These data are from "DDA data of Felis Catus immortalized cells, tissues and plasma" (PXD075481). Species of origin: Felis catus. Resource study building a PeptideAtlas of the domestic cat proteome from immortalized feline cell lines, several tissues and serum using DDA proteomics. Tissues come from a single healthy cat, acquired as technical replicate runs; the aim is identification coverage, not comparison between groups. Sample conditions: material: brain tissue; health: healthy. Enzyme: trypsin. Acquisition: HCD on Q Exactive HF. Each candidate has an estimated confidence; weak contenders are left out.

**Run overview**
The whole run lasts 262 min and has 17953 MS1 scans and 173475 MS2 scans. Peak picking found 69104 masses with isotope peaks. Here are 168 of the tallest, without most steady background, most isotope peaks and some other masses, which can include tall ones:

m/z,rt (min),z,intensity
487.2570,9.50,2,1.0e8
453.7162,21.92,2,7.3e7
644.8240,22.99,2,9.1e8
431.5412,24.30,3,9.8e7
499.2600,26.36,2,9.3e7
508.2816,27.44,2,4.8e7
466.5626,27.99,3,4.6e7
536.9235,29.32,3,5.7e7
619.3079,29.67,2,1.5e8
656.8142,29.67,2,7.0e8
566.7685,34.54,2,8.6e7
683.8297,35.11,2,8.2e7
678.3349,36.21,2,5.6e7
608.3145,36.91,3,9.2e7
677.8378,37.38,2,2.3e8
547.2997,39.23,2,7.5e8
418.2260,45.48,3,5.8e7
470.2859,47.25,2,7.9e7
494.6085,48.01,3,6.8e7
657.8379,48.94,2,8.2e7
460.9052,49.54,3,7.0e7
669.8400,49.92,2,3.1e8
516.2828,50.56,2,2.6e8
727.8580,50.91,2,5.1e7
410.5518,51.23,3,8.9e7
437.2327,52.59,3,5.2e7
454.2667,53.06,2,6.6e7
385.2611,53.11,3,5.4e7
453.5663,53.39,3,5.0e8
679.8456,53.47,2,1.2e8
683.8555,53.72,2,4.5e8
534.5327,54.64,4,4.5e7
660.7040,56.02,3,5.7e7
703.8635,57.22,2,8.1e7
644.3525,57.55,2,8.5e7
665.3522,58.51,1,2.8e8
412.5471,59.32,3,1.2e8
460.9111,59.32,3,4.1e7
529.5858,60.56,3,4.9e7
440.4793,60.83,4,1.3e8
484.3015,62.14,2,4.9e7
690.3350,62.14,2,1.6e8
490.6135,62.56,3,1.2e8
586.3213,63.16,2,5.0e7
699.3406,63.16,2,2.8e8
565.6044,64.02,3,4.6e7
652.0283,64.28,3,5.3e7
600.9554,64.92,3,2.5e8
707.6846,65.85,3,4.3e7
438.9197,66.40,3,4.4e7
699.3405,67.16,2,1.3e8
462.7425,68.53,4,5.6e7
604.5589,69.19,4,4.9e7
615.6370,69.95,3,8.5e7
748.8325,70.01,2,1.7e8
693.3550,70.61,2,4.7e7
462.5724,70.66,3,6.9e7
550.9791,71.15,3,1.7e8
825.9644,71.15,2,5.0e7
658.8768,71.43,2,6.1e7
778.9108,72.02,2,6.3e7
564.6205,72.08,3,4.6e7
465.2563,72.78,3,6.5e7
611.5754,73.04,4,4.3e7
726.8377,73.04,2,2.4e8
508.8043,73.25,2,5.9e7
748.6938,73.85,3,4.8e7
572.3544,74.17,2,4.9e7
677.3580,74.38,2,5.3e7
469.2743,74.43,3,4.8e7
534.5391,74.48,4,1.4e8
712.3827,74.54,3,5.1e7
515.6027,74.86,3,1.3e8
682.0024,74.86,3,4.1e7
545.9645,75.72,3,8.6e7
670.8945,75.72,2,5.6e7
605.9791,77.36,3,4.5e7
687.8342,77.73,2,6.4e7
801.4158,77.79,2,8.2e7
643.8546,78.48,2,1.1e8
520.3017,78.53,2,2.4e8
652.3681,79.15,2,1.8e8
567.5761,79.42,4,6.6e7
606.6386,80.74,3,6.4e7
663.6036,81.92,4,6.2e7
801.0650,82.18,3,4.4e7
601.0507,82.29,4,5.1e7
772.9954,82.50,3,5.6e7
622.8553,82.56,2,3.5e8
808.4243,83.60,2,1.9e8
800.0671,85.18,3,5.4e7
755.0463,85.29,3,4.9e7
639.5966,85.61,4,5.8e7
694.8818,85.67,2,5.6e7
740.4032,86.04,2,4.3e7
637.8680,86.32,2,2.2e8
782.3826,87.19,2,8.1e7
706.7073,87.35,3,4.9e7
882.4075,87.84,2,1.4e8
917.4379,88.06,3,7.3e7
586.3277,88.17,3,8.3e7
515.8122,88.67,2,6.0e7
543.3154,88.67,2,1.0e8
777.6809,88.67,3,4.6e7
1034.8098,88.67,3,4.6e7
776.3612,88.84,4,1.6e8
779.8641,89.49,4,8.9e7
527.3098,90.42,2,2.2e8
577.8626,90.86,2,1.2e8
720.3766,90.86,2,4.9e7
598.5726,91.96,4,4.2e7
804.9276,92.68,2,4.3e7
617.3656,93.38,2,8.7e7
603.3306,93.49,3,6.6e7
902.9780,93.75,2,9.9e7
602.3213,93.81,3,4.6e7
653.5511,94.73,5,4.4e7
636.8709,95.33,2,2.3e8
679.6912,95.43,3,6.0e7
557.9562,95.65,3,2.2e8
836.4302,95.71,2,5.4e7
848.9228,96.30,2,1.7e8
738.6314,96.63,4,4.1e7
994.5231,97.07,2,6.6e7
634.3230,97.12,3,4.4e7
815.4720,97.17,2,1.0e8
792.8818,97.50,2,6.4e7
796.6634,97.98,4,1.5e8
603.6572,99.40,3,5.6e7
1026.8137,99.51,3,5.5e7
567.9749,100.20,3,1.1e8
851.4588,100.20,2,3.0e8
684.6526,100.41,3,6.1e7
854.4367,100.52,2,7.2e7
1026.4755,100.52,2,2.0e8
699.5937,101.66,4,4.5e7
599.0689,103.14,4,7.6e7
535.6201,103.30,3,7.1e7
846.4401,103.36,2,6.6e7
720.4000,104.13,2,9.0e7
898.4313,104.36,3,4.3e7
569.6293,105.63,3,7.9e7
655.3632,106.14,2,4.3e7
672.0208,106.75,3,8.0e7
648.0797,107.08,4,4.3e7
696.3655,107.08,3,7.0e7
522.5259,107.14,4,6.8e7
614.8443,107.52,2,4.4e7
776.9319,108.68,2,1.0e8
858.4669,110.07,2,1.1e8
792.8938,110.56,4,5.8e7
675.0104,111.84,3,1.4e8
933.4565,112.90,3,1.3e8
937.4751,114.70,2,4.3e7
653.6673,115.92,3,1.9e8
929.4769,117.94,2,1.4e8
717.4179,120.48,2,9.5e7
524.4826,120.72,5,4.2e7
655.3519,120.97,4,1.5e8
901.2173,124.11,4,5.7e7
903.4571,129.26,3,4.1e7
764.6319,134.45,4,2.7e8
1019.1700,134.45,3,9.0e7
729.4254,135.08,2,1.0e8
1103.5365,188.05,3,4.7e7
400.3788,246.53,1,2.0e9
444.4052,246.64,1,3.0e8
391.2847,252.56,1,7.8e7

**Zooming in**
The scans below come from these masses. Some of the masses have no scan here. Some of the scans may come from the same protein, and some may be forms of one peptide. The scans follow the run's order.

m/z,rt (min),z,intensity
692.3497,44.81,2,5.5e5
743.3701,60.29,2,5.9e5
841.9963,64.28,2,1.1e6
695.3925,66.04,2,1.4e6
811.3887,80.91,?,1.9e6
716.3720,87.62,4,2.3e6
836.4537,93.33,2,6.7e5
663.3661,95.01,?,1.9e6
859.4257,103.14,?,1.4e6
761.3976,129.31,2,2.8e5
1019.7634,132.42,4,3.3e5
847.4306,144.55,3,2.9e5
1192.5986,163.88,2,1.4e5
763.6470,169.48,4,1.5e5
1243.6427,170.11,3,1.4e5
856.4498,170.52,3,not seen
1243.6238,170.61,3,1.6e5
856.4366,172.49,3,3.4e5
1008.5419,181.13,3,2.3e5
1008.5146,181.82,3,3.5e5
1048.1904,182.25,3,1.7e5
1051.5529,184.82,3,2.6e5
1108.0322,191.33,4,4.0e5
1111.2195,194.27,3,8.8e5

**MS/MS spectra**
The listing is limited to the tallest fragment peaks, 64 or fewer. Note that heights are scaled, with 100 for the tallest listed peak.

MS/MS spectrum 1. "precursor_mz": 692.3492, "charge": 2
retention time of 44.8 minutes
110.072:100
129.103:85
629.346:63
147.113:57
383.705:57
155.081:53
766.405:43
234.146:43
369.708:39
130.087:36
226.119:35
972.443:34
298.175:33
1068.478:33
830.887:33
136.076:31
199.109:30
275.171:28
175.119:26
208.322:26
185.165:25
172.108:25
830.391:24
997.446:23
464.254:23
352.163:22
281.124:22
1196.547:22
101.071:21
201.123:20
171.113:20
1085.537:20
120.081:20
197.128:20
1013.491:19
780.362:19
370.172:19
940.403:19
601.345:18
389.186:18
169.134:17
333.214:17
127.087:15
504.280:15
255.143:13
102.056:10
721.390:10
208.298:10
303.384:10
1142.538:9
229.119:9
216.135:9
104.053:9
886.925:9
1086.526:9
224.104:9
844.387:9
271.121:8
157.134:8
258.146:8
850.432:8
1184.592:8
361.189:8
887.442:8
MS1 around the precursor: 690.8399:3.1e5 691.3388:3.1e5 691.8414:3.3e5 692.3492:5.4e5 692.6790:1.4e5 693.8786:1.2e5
Explained peaks: none made
First choice: unassigned
Some peaks fit a peptide that may have been co-isolated: SGPGAYESGIMVSK, charge 2, m/z 691.84; its peaks: y1 147.113, y2 234.146, y3 333.214, b5 370.172, y4 464.254, y7 721.390, y8 850.432, y9 1013.491

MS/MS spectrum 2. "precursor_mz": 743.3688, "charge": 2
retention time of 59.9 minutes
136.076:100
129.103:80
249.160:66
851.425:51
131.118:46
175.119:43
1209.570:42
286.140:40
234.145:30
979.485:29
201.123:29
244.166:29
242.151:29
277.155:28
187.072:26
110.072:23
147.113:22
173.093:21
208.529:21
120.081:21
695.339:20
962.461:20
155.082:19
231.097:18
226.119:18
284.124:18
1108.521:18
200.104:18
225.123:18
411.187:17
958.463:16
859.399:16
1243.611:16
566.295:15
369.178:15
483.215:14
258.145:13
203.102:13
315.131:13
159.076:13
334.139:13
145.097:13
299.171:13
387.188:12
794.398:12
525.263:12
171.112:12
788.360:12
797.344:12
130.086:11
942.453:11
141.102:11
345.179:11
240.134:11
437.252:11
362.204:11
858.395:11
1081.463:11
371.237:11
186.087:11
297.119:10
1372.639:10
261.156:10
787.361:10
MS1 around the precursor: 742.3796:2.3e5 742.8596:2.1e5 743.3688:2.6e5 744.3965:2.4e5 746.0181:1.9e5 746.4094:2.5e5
Explained peaks: [(175.119, "y1"), (437.252, "y3"), (566.295, "y4"), (695.339, "y5"), (794.398, "y6"), (851.425, "y7"), (979.485, "y8"), (1108.521, "y9"), (1209.570, "y10"), (1372.639, "y11"), (277.155, "b2"), (962.461, "y8-NH3"), (249.160, "a2"), (286.140, "int GVE"), (297.119, "int EQG-H2O"), (315.131, "int EQG"), (136.076, "immonium Y")]
First choice: IYTEQGVEEYVR, 99%
Protein: 5'-nucleotidase, cytosolic IA (NT5C1A, A0ABI8AHL0)
Apparently also in the isolation window: LQGEVVAFDYQSK, charge 2, m/z 742.38; its peaks: y1 147.113, y2 234.145, b2 242.151, b3 299.171, y3 362.204, y4 525.263, y6 787.361, y7 858.395

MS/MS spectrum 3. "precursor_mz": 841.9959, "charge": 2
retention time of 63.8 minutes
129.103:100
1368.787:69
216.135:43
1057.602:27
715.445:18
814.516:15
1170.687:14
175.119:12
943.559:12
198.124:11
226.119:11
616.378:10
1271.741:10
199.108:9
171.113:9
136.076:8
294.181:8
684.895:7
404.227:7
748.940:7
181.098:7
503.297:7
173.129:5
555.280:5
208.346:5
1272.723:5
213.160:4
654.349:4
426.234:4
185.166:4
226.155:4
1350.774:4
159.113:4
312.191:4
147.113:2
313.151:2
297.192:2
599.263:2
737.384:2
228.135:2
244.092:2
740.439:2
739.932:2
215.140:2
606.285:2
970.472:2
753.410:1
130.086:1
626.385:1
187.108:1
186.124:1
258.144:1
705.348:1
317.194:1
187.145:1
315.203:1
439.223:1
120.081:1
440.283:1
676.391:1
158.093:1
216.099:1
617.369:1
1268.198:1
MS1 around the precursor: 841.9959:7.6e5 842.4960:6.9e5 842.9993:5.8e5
Explained peaks: [(175.119, "y1"), (317.194, "y3"), (404.227, "y4"), (503.297, "y5"), (616.378, "y6"), (715.445, "y7"), (814.516, "y8"), (943.559, "y9"), (1057.602, "y10"), (1170.687, "y11"), (1271.741, "y12"), (1368.787, "y13"), (684.895, "y13^2+"), (748.940, "y14^2+"), (187.108, "b2"), (315.203, "b3"), (626.385, "b6"), (740.439, "b7"), (158.093, "y1-NH3"), (1350.774, "y13-H2O"), (676.391, "y13-NH3^2+"), (739.932, "y14-H2O^2+"), (297.192, "b3-H2O"), (426.234, "b8-H2O^2+"), (159.113, "a2"), (171.113, "int PT-CO"), (181.098, "int PT-H2O"), (185.166, "int VI-CO"), (187.145, "int TL-CO"), (198.124, "int SK-H2O"), (199.108, "int PT"), (213.160, "int VI"), (215.140, "int TL"), (216.099, "int NE-CO"), (216.135, "int SK"), (226.155, "int KP"), (228.135, "int LN"), (244.092, "int NE"), (258.144, "int VSA"), (294.181, "int PTL-H2O"), (312.191, "int PTL"), (555.280, "int PTLNE"), (654.349, "int PTLNEV")]
First choice: VSKPTLNEVVIVSAAR, 99%
Protein: Acetyl-CoA acetyltransferase, mitochondrial (ACAT1, A0ABI7XE45)

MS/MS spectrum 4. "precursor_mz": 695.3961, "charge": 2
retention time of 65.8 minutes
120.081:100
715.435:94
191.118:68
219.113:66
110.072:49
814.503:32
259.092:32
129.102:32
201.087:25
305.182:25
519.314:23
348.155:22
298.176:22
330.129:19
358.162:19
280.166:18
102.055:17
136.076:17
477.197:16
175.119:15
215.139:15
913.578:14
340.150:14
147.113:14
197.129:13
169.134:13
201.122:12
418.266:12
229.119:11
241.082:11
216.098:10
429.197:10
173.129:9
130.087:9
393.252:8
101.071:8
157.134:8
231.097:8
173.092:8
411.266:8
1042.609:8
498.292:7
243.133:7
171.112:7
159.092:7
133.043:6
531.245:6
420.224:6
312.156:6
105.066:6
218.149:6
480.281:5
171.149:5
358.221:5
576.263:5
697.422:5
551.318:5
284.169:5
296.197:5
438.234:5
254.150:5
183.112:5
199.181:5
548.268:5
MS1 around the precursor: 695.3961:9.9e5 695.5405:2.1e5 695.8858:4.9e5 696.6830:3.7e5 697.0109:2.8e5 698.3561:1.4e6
Explained peaks: [(147.113, "y1"), (218.149, "y2"), (305.182, "y3"), (418.266, "y4"), (519.314, "y5"), (715.435, "y7"), (358.221, "y7^2+"), (814.503, "y8"), (913.578, "y9"), (1042.609, "y10"), (219.113, "b2"), (348.155, "b3"), (477.197, "b4"), (576.263, "b5"), (129.102, "y1-H2O"), (130.087, "y1-NH3"), (201.122, "y2-NH3"), (697.422, "y7-H2O"), (191.118, "a2"), (548.268, "a5"), (169.134, "int VP-CO"), (173.092, "int AE-CO"), (197.129, "int VP"), (201.087, "int AE"), (215.139, "int TI"), (229.119, "int EV"), (231.097, "int EE-CO"), (241.082, "int EE-H2O"), (259.092, "int EE"), (280.166, "int PVT-H2O"), (296.197, "int VVP"), (298.176, "int PVT"), (330.129, "int AEE"), (340.150, "int EEV-H2O"), (358.162, "int EEV"), (429.197, "int AEEV"), (498.292, "int PVTIS"), (102.055, "immonium E"), (120.081, "immonium F")]
First choice: FAEEVVPVTISAK, 99%
Protein: Acetyl-CoA acetyltransferase, mitochondrial (ACAT1, A0ABI7XE45)

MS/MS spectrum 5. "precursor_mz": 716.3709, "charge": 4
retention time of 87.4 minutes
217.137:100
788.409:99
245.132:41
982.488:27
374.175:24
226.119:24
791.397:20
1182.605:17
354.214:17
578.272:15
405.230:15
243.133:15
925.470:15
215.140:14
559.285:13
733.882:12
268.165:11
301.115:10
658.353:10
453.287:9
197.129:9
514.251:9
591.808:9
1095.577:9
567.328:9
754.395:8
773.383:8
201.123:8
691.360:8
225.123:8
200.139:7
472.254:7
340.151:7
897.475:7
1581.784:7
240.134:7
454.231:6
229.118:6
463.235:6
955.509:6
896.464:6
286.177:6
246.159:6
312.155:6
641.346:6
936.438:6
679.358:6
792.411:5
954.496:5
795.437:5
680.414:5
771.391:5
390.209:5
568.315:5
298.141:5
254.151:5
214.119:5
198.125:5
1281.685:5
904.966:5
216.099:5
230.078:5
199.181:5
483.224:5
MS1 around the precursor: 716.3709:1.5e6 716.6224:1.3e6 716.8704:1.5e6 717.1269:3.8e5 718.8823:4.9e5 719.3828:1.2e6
Explained peaks: [(246.159, "y2"), (390.209, "y4"), (578.272, "y6"), (691.360, "y7"), (788.409, "y8"), (925.470, "y9"), (463.235, "y9^2+"), (982.488, "y10"), (1095.577, "y11"), (1182.605, "y12"), (591.808, "y12^2+"), (733.882, "y16^2+"), (904.966, "y19^2+"), (954.496, "y20^2+"), (679.358, "y21^3+"), (754.395, "y23^3+"), (245.132, "b2"), (374.175, "b3"), (955.509, "b8"), (1281.685, "b11"), (641.346, "b11^2+"), (1581.784, "b15"), (791.397, "b15^2+"), (771.391, "y8-NH3"), (454.231, "y9-H2O^2+"), (217.137, "a2"), (198.125, "int PQ-CO"), (201.123, "int SL"), (214.119, "int VN"), (215.140, "int LE-CO"), (216.099, "int SGA"), (225.123, "int LE-H2O"), (226.119, "int PQ"), (229.118, "int LD"), (230.078, "int N[Deamidated]GG"), (243.133, "int LE"), (268.165, "int PIG"), (301.115, "int N[Deamidated]GGA"), (354.214, "int PQK"), (567.328, "int PQKVN"), (680.414, "int PQKVNI")]
First choice: MLELDPQKVNIN[Deamidated]GGAVSLGHPIGMSGAR, 95%
Protein: Acetyl-CoA acetyltransferase, mitochondrial (ACAT1, A0ABI7XE45)

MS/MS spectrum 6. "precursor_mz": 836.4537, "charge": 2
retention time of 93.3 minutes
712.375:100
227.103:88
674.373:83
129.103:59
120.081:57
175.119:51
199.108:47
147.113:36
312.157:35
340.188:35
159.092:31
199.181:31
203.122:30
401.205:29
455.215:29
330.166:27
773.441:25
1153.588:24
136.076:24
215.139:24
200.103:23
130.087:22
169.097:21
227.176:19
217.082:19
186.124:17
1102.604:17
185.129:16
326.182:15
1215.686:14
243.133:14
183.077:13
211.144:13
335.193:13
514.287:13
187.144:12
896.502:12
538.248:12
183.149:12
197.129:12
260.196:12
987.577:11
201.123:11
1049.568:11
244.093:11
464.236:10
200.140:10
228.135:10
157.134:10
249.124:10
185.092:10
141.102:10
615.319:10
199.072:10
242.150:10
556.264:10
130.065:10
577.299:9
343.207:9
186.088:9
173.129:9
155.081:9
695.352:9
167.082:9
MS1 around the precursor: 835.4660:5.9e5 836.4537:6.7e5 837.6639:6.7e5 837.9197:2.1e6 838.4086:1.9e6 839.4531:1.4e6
Explained peaks: [(147.113, "y1"), (335.193, "y3"), (464.236, "y4"), (674.373, "y6"), (773.441, "y7"), (987.577, "y9"), (1102.604, "y10"), (1215.686, "y11"), (129.103, "y1-H2O"), (130.087, "y1-NH3"), (203.122, "a2"), (312.157, "int LDT-H2O"), (330.166, "int LDT"), (340.188, "int PEL"), (455.215, "int PELD"), (556.264, "int PELDT")]
First choice: MVPELDTIVPLESTK, 99%
Protein: Propionyl-CoA carboxylase beta chain, mitochondrial (PCCB, A0ABI7ZH36)

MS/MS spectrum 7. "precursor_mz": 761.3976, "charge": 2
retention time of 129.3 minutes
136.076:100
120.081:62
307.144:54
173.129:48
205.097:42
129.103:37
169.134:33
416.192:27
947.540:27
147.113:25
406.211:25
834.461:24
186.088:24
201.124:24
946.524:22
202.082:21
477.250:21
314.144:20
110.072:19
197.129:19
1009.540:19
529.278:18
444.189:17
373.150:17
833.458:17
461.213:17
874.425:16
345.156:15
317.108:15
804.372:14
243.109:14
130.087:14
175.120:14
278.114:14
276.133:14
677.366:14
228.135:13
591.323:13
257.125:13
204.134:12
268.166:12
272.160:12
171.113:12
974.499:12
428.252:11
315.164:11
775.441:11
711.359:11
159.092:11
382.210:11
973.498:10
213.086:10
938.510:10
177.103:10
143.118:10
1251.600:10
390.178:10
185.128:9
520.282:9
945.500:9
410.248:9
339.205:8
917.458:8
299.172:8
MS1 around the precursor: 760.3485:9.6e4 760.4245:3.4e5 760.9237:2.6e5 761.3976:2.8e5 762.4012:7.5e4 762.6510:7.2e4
Explained peaks: [(147.113, "y1"), (520.282, "y4"), (591.323, "y5"), (775.441, "y7"), (938.510, "y8"), (1009.540, "y9"), (202.082, "b2"), (317.108, "b3"), (129.103, "y1-H2O"), (130.087, "y1-NH3"), (136.076, "immonium Y")]
First choice: SNDPVAYALAEMLK, 99%
Protein: Tropomodulin 1 (TMOD1, A0ABI7WQX6)

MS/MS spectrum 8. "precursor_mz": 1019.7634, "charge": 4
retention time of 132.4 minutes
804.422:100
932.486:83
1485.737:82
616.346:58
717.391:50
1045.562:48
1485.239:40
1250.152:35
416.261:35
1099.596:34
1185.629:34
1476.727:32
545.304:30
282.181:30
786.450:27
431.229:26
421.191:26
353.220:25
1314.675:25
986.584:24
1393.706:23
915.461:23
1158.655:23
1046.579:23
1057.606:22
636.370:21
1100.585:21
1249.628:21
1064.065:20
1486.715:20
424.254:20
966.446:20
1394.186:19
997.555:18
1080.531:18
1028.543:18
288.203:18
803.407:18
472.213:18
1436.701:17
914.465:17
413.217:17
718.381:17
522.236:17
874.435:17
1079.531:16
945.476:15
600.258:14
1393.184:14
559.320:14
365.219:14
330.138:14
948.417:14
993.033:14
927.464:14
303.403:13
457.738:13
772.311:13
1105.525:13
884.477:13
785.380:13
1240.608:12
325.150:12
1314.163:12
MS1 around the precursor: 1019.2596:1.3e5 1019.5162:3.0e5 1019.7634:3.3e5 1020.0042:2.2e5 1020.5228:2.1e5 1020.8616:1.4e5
Explained peaks: [(288.203, "y2"), (416.261, "y3"), (545.304, "y4"), (616.346, "y5"), (717.391, "y6"), (804.422, "y7"), (932.486, "y8"), (1045.562, "y9"), (1158.655, "y10"), (636.370, "y11^2+"), (993.033, "y17^2+"), (1028.543, "y18^2+"), (1064.065, "y19^2+"), (1099.596, "y20^2+"), (1185.629, "y22^2+"), (1249.628, "y23^2+"), (1314.163, "y24^2+"), (1393.184, "y26^2+"), (1436.701, "y27^2+"), (1485.239, "y28^2+"), (421.191, "b3"), (522.236, "b4"), (803.407, "b7"), (874.435, "b8"), (945.476, "b9"), (1105.525, "b10"), (914.465, "y8-H2O"), (915.461, "y8-NH3"), (457.738, "y8-H2O^2+"), (1476.727, "y28-NH3^2+"), (927.464, "b9-H2O"), (282.181, "int PLA"), (353.220, "int PLAA"), (424.254, "int PLAAA"), (472.213, "int GERE"), (600.258, "int PSGTEQ"), (1314.675, "y24^2+ iso1"), (1485.737, "y28^2+ iso1")]
First choice: FLC[Carbamidomethyl]TPLAAAC[Carbamidomethyl]PSGTEQGDAAAGEREELLLLQSTAEQLR selected as M+2, 99%
Protein: Pentraxin (PTX) domain-containing protein (NPTXR, A0ABI8A8V2)

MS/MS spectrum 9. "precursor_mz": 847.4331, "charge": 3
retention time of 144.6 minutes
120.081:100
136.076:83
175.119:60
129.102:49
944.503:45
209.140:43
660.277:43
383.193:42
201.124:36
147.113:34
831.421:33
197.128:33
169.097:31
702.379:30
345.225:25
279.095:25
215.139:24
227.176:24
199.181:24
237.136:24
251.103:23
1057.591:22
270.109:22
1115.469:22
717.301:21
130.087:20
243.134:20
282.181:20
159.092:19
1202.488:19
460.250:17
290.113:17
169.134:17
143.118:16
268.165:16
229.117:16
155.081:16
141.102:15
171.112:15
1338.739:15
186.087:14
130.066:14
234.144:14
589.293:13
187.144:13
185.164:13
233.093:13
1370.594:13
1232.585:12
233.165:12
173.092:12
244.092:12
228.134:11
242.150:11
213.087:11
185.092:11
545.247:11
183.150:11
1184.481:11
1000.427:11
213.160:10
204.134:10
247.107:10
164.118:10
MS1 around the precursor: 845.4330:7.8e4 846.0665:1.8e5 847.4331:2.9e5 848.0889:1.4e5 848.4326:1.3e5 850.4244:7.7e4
Explained peaks: [(175.119, "y1"), (345.225, "y3"), (460.250, "y4"), (589.293, "y5"), (702.379, "y6"), (831.421, "y7"), (944.503, "y8"), (1057.591, "y9"), (545.247, "b5"), (660.277, "b6"), (717.301, "b7"), (1000.427, "b9"), (1115.469, "b10"), (1202.488, "b11"), (1370.594, "b13"), (1184.481, "b11-H2O"), (244.092, "int ADG"), (270.109, "int DGP"), (282.181, "int PAL"), (159.092, "immonium W")]
First choice: RDAMADGPWDSPALILELEDAVR, 99%
Protein: Pentraxin (PTX) domain-containing protein (NPTXR, A0ABI8A8V2)

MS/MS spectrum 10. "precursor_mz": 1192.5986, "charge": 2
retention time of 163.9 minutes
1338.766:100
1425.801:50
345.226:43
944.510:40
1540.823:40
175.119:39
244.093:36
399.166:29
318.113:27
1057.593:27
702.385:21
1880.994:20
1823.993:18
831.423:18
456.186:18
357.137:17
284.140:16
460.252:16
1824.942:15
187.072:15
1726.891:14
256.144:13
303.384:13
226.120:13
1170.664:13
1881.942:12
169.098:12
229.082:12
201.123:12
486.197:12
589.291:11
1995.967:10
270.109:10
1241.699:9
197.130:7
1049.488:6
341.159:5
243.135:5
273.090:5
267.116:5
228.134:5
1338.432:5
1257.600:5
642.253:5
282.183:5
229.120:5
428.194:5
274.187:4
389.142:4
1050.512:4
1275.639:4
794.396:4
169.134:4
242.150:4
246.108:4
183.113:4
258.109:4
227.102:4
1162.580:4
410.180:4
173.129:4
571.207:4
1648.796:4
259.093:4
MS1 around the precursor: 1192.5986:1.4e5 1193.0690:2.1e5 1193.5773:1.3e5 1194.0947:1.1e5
Against scan 9, the neutral mass is about 156.09 Da lighter. Shared peaks include scan 9's y1, y3, y4, y5, y6, y7, y8 and y9. Shifted by that mass: scan 9's b5 to 389.142 (b4 here).
Explained peaks: [(175.119, "y1"), (274.187, "y2"), (345.226, "y3"), (460.252, "y4"), (589.291, "y5"), (702.385, "y6"), (831.423, "y7"), (944.510, "y8"), (1057.593, "y9"), (1170.664, "y10"), (1241.699, "y11"), (1338.766, "y12"), (1425.801, "y13"), (1540.823, "y14"), (1726.891, "y15"), (1880.994, "y17"), (1995.967, "y18"), (187.072, "b2"), (318.113, "b3"), (389.142, "b4"), (169.098, "int PA"), (243.135, "int LE"), (244.093, "int ADG"), (256.144, "int PW-CO"), (270.109, "int DGP"), (282.183, "int PAL"), (284.140, "int PW"), (341.159, "int GPW"), (399.166, "int PWD"), (456.186, "int DGPW"), (486.197, "int PWDS")]
First choice: DAMADGPWDSPALILELEDAVR, 90%
Protein: Pentraxin (PTX) domain-containing protein (NPTXR, A0ABI8A8V2)

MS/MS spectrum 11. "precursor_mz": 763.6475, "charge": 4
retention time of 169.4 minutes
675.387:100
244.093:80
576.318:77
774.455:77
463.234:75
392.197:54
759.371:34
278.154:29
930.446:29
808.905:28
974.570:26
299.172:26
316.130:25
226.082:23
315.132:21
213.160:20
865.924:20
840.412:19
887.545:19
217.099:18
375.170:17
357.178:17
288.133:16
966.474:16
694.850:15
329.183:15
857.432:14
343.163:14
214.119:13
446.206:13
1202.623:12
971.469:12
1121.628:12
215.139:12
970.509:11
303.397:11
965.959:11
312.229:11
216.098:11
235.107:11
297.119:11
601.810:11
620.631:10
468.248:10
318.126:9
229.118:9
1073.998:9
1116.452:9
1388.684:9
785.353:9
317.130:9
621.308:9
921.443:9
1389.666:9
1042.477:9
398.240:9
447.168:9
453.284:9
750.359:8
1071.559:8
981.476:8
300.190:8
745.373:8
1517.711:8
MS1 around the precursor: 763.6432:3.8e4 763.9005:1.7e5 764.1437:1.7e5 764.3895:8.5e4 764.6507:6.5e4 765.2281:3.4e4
Explained peaks: [(278.154, "y2"), (392.197, "y3"), (463.234, "y4"), (576.318, "y5"), (675.387, "y6"), (774.455, "y7"), (887.545, "y8"), (974.570, "y9"), (1121.628, "y10"), (244.093, "b3"), (357.178, "b4"), (857.432, "b8"), (970.509, "b9"), (1071.559, "b10"), (1202.623, "b11"), (601.810, "b11^2+"), (1388.684, "b12"), (694.850, "b12^2+"), (1517.711, "b13"), (759.371, "b13^2+"), (808.905, "b14^2+"), (865.924, "b15^2+"), (930.446, "b16^2+"), (620.631, "b16^3+"), (965.959, "b17^2+"), (375.170, "y3-NH3"), (446.206, "y4-NH3"), (226.082, "b3-H2O"), (468.248, "b5-NH3"), (840.412, "b8-NH3"), (750.359, "b13-H2O^2+"), (921.443, "b16-H2O^2+"), (1073.998, "b19-H2O^2+"), (216.098, "a3"), (329.183, "a4"), (213.160, "int LV"), (214.119, "int VN"), (215.139, "int IT"), (217.099, "int FS-H2O"), (229.118, "int DI"), (235.107, "int FS"), (288.133, "int WE-CO"), (297.119, "int NEA-H2O"), (299.172, "int LAN"), (300.190, "int SLV"), (312.229, "int LVV"), (315.132, "int NEA"), (316.130, "int WE"), (317.130, "int ANM"), (318.126, "int MW"), (343.163, "int EVN"), (398.240, "int VLAN"), (447.168, "int MWE")]
First choice: DAGLKKEDITMWEVNEAFSLVVLANMK, 99%
Protein: Acetyl-CoA acetyltransferase, mitochondrial (ACAT1, A0ABI7XE45)

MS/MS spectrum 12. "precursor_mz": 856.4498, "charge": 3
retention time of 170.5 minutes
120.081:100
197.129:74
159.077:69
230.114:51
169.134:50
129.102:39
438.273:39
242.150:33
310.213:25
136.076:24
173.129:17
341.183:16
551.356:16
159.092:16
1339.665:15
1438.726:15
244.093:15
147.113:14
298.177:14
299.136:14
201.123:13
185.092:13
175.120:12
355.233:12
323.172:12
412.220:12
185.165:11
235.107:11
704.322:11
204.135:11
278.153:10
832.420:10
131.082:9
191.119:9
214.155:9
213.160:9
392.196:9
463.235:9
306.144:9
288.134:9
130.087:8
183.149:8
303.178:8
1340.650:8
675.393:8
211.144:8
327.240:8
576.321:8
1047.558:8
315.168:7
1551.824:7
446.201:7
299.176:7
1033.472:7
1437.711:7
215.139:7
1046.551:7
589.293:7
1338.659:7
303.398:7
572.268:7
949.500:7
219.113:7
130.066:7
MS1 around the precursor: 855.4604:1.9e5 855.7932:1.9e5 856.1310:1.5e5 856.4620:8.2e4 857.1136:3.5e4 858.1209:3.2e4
Against scan 11, the neutral mass is about 484.23 Da lighter. The peaks in common include scan 11's y2, y3, y4, y5 and y6. Shifted by that mass: scan 11's b13 to 1033.472 (b8 here).
Explained peaks: [(147.113, "y1"), (278.153, "y2"), (392.196, "y3"), (463.235, "y4"), (576.321, "y5"), (675.393, "y6"), (1033.472, "b8"), (129.102, "y1-H2O"), (130.087, "y1-NH3"), (120.081, "immonium F"), (159.092, "immonium W")]
First choice: KEDITMWEVNEAFSLVVLANMK, 90%
Protein: Acetyl-CoA acetyltransferase, mitochondrial (ACAT1, A0ABI7XE45)

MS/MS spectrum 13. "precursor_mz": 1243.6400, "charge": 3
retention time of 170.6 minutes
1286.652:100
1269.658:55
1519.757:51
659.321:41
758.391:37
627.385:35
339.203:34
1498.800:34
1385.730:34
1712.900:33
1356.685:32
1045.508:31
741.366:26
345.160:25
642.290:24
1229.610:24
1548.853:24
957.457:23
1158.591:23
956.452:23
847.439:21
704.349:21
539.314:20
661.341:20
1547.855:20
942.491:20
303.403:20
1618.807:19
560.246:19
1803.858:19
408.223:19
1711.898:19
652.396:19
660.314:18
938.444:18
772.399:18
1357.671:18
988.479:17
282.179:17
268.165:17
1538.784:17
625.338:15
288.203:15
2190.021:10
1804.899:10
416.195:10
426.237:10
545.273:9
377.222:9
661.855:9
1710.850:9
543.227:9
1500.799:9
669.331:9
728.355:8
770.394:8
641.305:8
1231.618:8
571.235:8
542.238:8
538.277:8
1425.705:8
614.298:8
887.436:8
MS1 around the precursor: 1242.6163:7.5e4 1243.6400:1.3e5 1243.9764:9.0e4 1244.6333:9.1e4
Explained peaks: [(377.222, "y3"), (625.338, "y5"), (772.399, "y6"), (887.436, "y7"), (988.479, "y8"), (1269.658, "y11"), (1356.685, "y12"), (1519.757, "y13"), (1618.807, "y14"), (345.160, "b3"), (416.195, "b4"), (560.246, "b6"), (659.321, "b7"), (758.391, "b8"), (542.238, "b6-H2O"), (543.227, "b6-NH3"), (641.305, "b7-H2O"), (642.290, "b7-NH3"), (741.366, "b8-NH3"), (282.179, "int PAL"), (339.203, "int PQI"), (426.237, "int PQIS")]
First choice: NVMASGVVPQISLIMGPC[Carbamidomethyl]AGGAVYSPALTDFTFMVK, 90%
Protein: Propionyl-CoA carboxylase beta chain, mitochondrial (PCCB, A0ABI7ZH36)

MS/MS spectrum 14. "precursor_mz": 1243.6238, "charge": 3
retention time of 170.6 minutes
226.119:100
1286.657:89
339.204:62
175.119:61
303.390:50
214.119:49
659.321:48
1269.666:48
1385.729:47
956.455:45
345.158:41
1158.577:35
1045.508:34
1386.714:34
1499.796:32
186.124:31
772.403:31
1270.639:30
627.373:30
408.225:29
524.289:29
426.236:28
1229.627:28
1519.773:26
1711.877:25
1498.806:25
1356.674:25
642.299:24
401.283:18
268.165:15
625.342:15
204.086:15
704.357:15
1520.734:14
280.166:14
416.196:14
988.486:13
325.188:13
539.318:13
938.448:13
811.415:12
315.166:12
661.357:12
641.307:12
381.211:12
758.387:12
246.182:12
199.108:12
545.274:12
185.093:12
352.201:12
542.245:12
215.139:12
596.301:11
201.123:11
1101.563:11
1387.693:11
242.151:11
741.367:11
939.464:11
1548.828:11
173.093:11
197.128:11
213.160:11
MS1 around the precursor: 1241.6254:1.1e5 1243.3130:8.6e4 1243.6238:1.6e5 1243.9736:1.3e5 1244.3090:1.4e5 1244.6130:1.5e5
Same precursor as scan 13 and at about the same time. The peaks in common include scan 13's b7, b8, y5, y6, y8, y11, y12 and y13.
Explained peaks: [(246.182, "y2"), (524.289, "y4"), (625.342, "y5"), (772.403, "y6"), (988.486, "y8"), (1101.563, "y9"), (1269.666, "y11"), (1356.674, "y12"), (1519.773, "y13"), (214.119, "b2"), (345.158, "b3"), (416.196, "b4"), (659.321, "b7"), (758.387, "b8"), (542.245, "b6-H2O"), (641.307, "b7-H2O"), (642.299, "b7-NH3"), (741.367, "b8-NH3"), (186.124, "a2"), (315.166, "int ASGV"), (325.188, "int VPQ"), (339.204, "int PQI"), (426.236, "int PQIS"), (539.318, "int PQISL")]
First choice: NVMASGVVPQISLIMGPC[Carbamidomethyl]AGGAVYSPALTDFTFMVK, 90%
Protein: Propionyl-CoA carboxylase beta chain, mitochondrial (PCCB, A0ABI7ZH36)

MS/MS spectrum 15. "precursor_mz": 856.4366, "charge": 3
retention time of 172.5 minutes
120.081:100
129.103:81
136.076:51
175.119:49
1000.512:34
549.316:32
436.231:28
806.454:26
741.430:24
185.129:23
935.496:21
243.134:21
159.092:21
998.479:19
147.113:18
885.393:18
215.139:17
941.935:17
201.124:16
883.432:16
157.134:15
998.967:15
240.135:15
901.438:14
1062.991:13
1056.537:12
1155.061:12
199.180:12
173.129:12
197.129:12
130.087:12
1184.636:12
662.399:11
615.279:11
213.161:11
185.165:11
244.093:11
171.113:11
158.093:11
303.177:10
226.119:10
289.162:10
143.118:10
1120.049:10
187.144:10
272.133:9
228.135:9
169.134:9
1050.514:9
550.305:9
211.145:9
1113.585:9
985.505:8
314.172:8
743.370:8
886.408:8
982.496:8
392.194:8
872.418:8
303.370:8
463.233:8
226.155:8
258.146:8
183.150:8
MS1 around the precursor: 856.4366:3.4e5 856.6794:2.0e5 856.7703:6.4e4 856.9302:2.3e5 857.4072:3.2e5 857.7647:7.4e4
Same precursor as scan 12, but 2 min later. Shared peaks include scan 12's y1, y3 and y4.
Explained peaks: [(147.113, "y1"), (392.194, "y3"), (463.233, "y4"), (258.146, "b2"), (129.103, "y1-H2O"), (130.087, "y1-NH3"), (982.496, "y17-NH3^2+"), (240.135, "b2-H2O"), (886.408, "b7-H2O"), (615.279, "b10-NH3^2+"), (120.081, "immonium F"), (159.092, "immonium W")]
First choice: KEDITMWEVNEAFSLVVLANMK, 60%
Protein: Acetyl-CoA acetyltransferase, mitochondrial (ACAT1, A0ABI7XE45), if the peptide is right

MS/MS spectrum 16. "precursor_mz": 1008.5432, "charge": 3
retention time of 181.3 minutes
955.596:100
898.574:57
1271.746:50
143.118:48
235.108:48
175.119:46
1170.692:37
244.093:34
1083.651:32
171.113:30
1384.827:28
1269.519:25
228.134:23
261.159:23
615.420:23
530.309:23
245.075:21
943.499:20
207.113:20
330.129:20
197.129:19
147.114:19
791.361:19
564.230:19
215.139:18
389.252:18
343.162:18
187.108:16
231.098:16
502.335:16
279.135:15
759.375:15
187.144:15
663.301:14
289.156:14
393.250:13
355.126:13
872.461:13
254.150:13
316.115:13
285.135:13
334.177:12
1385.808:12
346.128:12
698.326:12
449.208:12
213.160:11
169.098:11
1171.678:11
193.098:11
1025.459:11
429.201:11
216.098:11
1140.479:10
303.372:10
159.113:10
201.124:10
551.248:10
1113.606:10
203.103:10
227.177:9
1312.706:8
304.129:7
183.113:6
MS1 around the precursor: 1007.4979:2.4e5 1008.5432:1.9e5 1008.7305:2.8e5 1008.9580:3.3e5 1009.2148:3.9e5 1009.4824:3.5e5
Explained peaks: [(175.119, "y1"), (389.252, "y3"), (502.335, "y4"), (615.420, "y5"), (898.574, "y8"), (955.596, "y9"), (1083.651, "y10"), (1170.692, "y11"), (1271.746, "y12"), (1384.827, "y13"), (235.108, "b2"), (334.177, "b3"), (449.208, "b4"), (564.230, "b5"), (663.301, "b6"), (791.361, "b7"), (1025.459, "b9"), (1140.479, "b10"), (1269.519, "b11"), (207.113, "a2"), (143.118, "int AV-CO"), (159.113, "int SV-CO"), (169.098, "int SV-H2O"), (171.113, "int AV"), (187.108, "int SV"), (187.144, "int LT-CO"), (197.129, "int LT-H2O"), (213.160, "int VL"), (215.139, "int LT"), (216.098, "int SQ"), (227.177, "int LL"), (228.134, "int VQ"), (245.075, "int DE"), (316.115, "int ADE"), (330.129, "int VDD"), (343.162, "int DVQ"), (429.201, "int VDDV")]
First choice: YAVDDVQYADEIASVLTSQGPSVLLTLR, 99%
Protein: Xaa-Pro dipeptidase (PEPD, A0ABI7X4S9)

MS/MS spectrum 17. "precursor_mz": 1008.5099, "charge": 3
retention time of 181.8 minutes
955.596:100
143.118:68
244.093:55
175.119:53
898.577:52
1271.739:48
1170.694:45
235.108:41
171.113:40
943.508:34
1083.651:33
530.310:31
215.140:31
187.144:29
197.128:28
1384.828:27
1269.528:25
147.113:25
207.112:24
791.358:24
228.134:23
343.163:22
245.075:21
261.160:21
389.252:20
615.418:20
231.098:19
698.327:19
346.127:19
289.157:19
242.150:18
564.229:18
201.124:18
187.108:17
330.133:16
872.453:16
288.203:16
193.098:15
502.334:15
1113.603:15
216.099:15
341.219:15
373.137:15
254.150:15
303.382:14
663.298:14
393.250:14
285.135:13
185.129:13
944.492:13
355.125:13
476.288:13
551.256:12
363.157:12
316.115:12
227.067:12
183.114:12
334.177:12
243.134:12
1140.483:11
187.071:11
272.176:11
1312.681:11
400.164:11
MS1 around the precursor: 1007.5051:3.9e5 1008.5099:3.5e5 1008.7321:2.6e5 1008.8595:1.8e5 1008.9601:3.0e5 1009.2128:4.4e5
Same precursor as scan 16. Shared peaks include that scan's y4, y5, y8, y9, y10, y11, y12 and y13.
Explained peaks: [(175.119, "y1"), (288.203, "y2"), (389.252, "y3"), (502.334, "y4"), (615.418, "y5"), (898.577, "y8"), (955.596, "y9"), (1083.651, "y10"), (1170.694, "y11"), (1271.739, "y12"), (1384.828, "y13"), (235.108, "b2"), (334.177, "b3"), (564.229, "b5"), (663.298, "b6"), (791.358, "b7"), (1140.483, "b10"), (1269.528, "b11"), (207.112, "a2"), (143.118, "int AV-CO"), (171.113, "int AV"), (185.129, "int IA"), (187.071, "int AD"), (187.108, "int SV"), (187.144, "int LT-CO"), (197.128, "int LT-H2O"), (215.140, "int LT"), (216.099, "int SQ"), (228.134, "int VQ"), (243.134, "int EI"), (316.115, "int ADE"), (343.163, "int DVQ")]
First choice: YAVDDVQYADEIASVLTSQGPSVLLTLR, 90%
Protein: Xaa-Pro dipeptidase (PEPD, A0ABI7X4S9)

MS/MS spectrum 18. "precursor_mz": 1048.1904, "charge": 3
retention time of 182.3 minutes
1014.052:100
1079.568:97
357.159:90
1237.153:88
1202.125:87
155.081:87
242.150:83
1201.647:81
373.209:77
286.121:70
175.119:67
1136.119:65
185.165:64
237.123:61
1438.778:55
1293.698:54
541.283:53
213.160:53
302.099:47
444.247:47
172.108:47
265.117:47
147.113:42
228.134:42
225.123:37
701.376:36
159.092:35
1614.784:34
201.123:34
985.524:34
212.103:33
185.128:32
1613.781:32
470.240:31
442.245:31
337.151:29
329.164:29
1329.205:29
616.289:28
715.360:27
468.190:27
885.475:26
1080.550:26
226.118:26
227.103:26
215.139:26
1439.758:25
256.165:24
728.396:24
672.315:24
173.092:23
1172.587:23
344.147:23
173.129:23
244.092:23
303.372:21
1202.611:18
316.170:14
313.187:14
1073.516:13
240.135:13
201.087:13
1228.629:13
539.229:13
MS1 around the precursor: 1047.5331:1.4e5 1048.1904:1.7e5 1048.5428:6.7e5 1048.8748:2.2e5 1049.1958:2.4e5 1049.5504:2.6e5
Explained peaks: [(175.119, "y1"), (701.376, "y6"), (728.396, "y13^2+"), (885.475, "y16^2+"), (985.524, "y18^2+"), (1014.052, "y19^2+"), (1079.568, "y20^2+"), (1136.119, "y21^2+"), (1201.647, "y22^2+"), (1237.153, "y23^2+"), (1293.698, "y24^2+"), (1329.205, "y25^2+"), (201.087, "b2"), (1228.629, "y11-NH3"), (1438.778, "y13-NH3"), (337.151, "b4-H2O"), (468.190, "b5-H2O"), (539.229, "b6-H2O"), (173.092, "a2"), (226.118, "int APG"), (256.165, "int ALA"), (286.121, "int PGM"), (316.170, "int MAL"), (357.159, "int PVC[Carbamidomethyl]"), (470.240, "int PGMAL"), (541.283, "int PGMALA")]
First choice: EAPGMALAMLMGSLNVTPLGMLSRPVC[Carbamidomethyl]GIR, 90%
Protein: MoaB/Mog domain-containing protein (GPHN, A0ABI8A6I7)

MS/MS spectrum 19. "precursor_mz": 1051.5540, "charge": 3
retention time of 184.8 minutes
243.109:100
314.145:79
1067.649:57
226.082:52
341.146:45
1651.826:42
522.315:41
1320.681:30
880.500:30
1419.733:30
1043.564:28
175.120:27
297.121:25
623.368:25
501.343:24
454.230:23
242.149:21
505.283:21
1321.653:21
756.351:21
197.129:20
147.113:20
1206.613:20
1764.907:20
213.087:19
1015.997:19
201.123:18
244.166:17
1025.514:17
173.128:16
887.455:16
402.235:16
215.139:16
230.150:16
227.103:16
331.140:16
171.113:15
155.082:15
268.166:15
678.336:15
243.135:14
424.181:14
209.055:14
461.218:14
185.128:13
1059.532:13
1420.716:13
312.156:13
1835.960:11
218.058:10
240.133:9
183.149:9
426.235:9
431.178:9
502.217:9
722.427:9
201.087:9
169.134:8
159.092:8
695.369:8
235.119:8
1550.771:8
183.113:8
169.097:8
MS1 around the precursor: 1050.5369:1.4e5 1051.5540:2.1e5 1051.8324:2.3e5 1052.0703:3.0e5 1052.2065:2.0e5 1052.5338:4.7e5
Explained peaks: [(175.120, "y1"), (522.315, "y4"), (623.368, "y5"), (722.427, "y6"), (880.500, "y8"), (1043.564, "y9"), (1206.613, "y10"), (1320.681, "y11"), (1419.733, "y12"), (1550.771, "y13"), (1651.826, "y14"), (1764.907, "y15"), (1835.960, "y16"), (243.109, "b2"), (314.145, "b3"), (461.218, "b4"), (887.455, "b8"), (505.283, "y4-NH3"), (226.082, "b2-NH3"), (297.121, "b3-NH3"), (171.113, "int AV"), (173.128, "int VT-CO"), (183.113, "int VT-H2O"), (185.128, "int LA"), (197.129, "int IT-H2O"), (201.087, "int EA"), (201.123, "int VT"), (215.139, "int IT"), (235.119, "int PH"), (243.135, "int LE"), (431.178, "int ATEE")]
First choice: NQAFLELATEEAAITMVNYYSAVTPHLR, 90%
Protein: RRM domain-containing protein (PTBP2, A0ABI7YGF8)

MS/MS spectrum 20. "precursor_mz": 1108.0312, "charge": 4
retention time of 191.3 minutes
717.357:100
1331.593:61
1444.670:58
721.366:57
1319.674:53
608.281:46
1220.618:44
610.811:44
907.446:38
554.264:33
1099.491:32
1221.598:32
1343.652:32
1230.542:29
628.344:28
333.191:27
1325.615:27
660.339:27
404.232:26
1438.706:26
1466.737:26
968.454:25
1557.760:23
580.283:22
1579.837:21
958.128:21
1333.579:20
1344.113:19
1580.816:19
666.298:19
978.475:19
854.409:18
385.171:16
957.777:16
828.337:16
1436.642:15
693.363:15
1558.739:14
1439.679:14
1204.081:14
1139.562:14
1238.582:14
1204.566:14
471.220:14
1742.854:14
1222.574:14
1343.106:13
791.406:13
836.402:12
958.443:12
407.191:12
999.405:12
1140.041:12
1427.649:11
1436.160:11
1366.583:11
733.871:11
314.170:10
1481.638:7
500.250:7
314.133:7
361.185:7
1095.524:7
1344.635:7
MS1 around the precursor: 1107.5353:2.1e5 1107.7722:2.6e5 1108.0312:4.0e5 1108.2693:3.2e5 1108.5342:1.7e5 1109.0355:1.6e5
Explained peaks: none made
First choice: unidentified

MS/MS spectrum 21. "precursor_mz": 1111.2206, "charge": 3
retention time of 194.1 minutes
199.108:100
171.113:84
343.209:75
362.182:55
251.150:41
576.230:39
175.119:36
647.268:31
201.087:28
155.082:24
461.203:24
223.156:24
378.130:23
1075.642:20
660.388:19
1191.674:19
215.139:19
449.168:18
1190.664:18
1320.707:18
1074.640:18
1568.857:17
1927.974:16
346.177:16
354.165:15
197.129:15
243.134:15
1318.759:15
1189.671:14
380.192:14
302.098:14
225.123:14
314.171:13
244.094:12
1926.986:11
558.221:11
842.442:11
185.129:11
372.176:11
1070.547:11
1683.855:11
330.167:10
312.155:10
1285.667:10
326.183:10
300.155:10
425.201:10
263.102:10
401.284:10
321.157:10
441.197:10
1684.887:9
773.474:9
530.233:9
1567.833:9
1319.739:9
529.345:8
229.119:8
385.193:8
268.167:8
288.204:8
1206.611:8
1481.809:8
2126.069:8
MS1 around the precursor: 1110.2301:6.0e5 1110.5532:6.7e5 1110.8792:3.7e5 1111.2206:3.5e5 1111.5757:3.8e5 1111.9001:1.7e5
Explained peaks: [(175.119, "y1"), (343.209, "y3"), (842.442, "y8"), (1070.547, "y10"), (1320.707, "y12"), (2126.069, "y19"), (251.150, "b2"), (380.192, "b3"), (1206.611, "b11"), (326.183, "y3-NH3"), (362.182, "b3-H2O"), (1285.667, "b12-H2O"), (223.156, "a2"), (268.167, "int PGI"), (300.155, "int LAD"), (312.155, "int TVE-H2O"), (314.171, "int EAL"), (330.167, "int TVE"), (385.193, "int PGMV")]
First choice: HLEPGMVLTVEPGIYFIDHLLDEALADPAR, 90%
Protein: Xaa-Pro dipeptidase (PEPD, A0ABI7X4S9)
Apparently also in the isolation window: QAFDDAIAELDTLNEDSYKDSTLIMQLLR, charge 3, m/z 1110.22; its peaks: y2 288.204, y3 401.284, y4 529.345, y5 660.388, y6 773.474, y9 1074.640

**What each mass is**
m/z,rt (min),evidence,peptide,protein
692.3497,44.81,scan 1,not assigned,-
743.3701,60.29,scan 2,IYTEQGVEEYVR,NT5C1A
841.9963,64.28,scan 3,VSKPTLNEVVIVSAAR,ACAT1
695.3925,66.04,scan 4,FAEEVVPVTISAK,ACAT1
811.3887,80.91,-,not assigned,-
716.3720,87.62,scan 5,MLELDPQKVNIN[Deamidated]GGAVSLGHPIGMSGAR,ACAT1
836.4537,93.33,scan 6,MVPELDTIVPLESTK,PCCB
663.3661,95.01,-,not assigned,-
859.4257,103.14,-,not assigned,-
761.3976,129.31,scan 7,SNDPVAYALAEMLK,TMOD1
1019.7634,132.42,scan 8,FLC[Carbamidomethyl]TPLAAAC[Carbamidomethyl]PSGTEQGDAAAGEREELLLLQSTAEQLR selected as M+2,NPTXR
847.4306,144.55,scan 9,RDAMADGPWDSPALILELEDAVR,NPTXR
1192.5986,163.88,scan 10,DAMADGPWDSPALILELEDAVR,NPTXR
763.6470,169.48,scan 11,DAGLKKEDITMWEVNEAFSLVVLANMK,ACAT1
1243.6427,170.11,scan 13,NVMASGVVPQISLIMGPC[Carbamidomethyl]AGGAVYSPALTDFTFMVK,PCCB
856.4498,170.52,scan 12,KEDITMWEVNEAFSLVVLANMK,ACAT1
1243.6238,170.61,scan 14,NVMASGVVPQISLIMGPC[Carbamidomethyl]AGGAVYSPALTDFTFMVK,PCCB
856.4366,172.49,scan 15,KEDITMWEVNEAFSLVVLANMK (uncertain),"ACAT1, if the peptide is right"
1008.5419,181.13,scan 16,YAVDDVQYADEIASVLTSQGPSVLLTLR,PEPD
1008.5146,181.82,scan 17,YAVDDVQYADEIASVLTSQGPSVLLTLR,PEPD
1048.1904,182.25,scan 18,EAPGMALAMLMGSLNVTPLGMLSRPVC[Carbamidomethyl]GIR,GPHN
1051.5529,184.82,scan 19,NQAFLELATEEAAITMVNYYSAVTPHLR,PTBP2
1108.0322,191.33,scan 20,not assigned,-
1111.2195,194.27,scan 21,HLEPGMVLTVEPGIYFIDHLLDEALADPAR,PEPD

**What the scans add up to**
- Scans 3, 4, 5, 11 and 12: 5 peptides of Acetyl-CoA acetyltransferase, mitochondrial (ACAT1, A0ABI7XE45). These scans cover residues 34-49, 231-243 and 339-393 of its 427 residues. Scan 15 may belong here too.
- Scans 6, 13 and 14: 2 peptides of Propionyl-CoA carboxylase beta chain, mitochondrial (PCCB, A0ABI7ZH36). These scans cover residues 275-310 and 390-404 of its 631 residues.
- Scans 8, 9 and 10: 3 peptides of Pentraxin (PTX) domain-containing protein (NPTXR, A0ABI8A8V2). These scans cover residues 91-128 and 170-192 of its 495 residues.
- Scans 16, 17 and 21: 2 peptides of Xaa-Pro dipeptidase (PEPD, A0ABI7X4S9). These scans cover residues 173-200 and 454-483 of its 545 residues.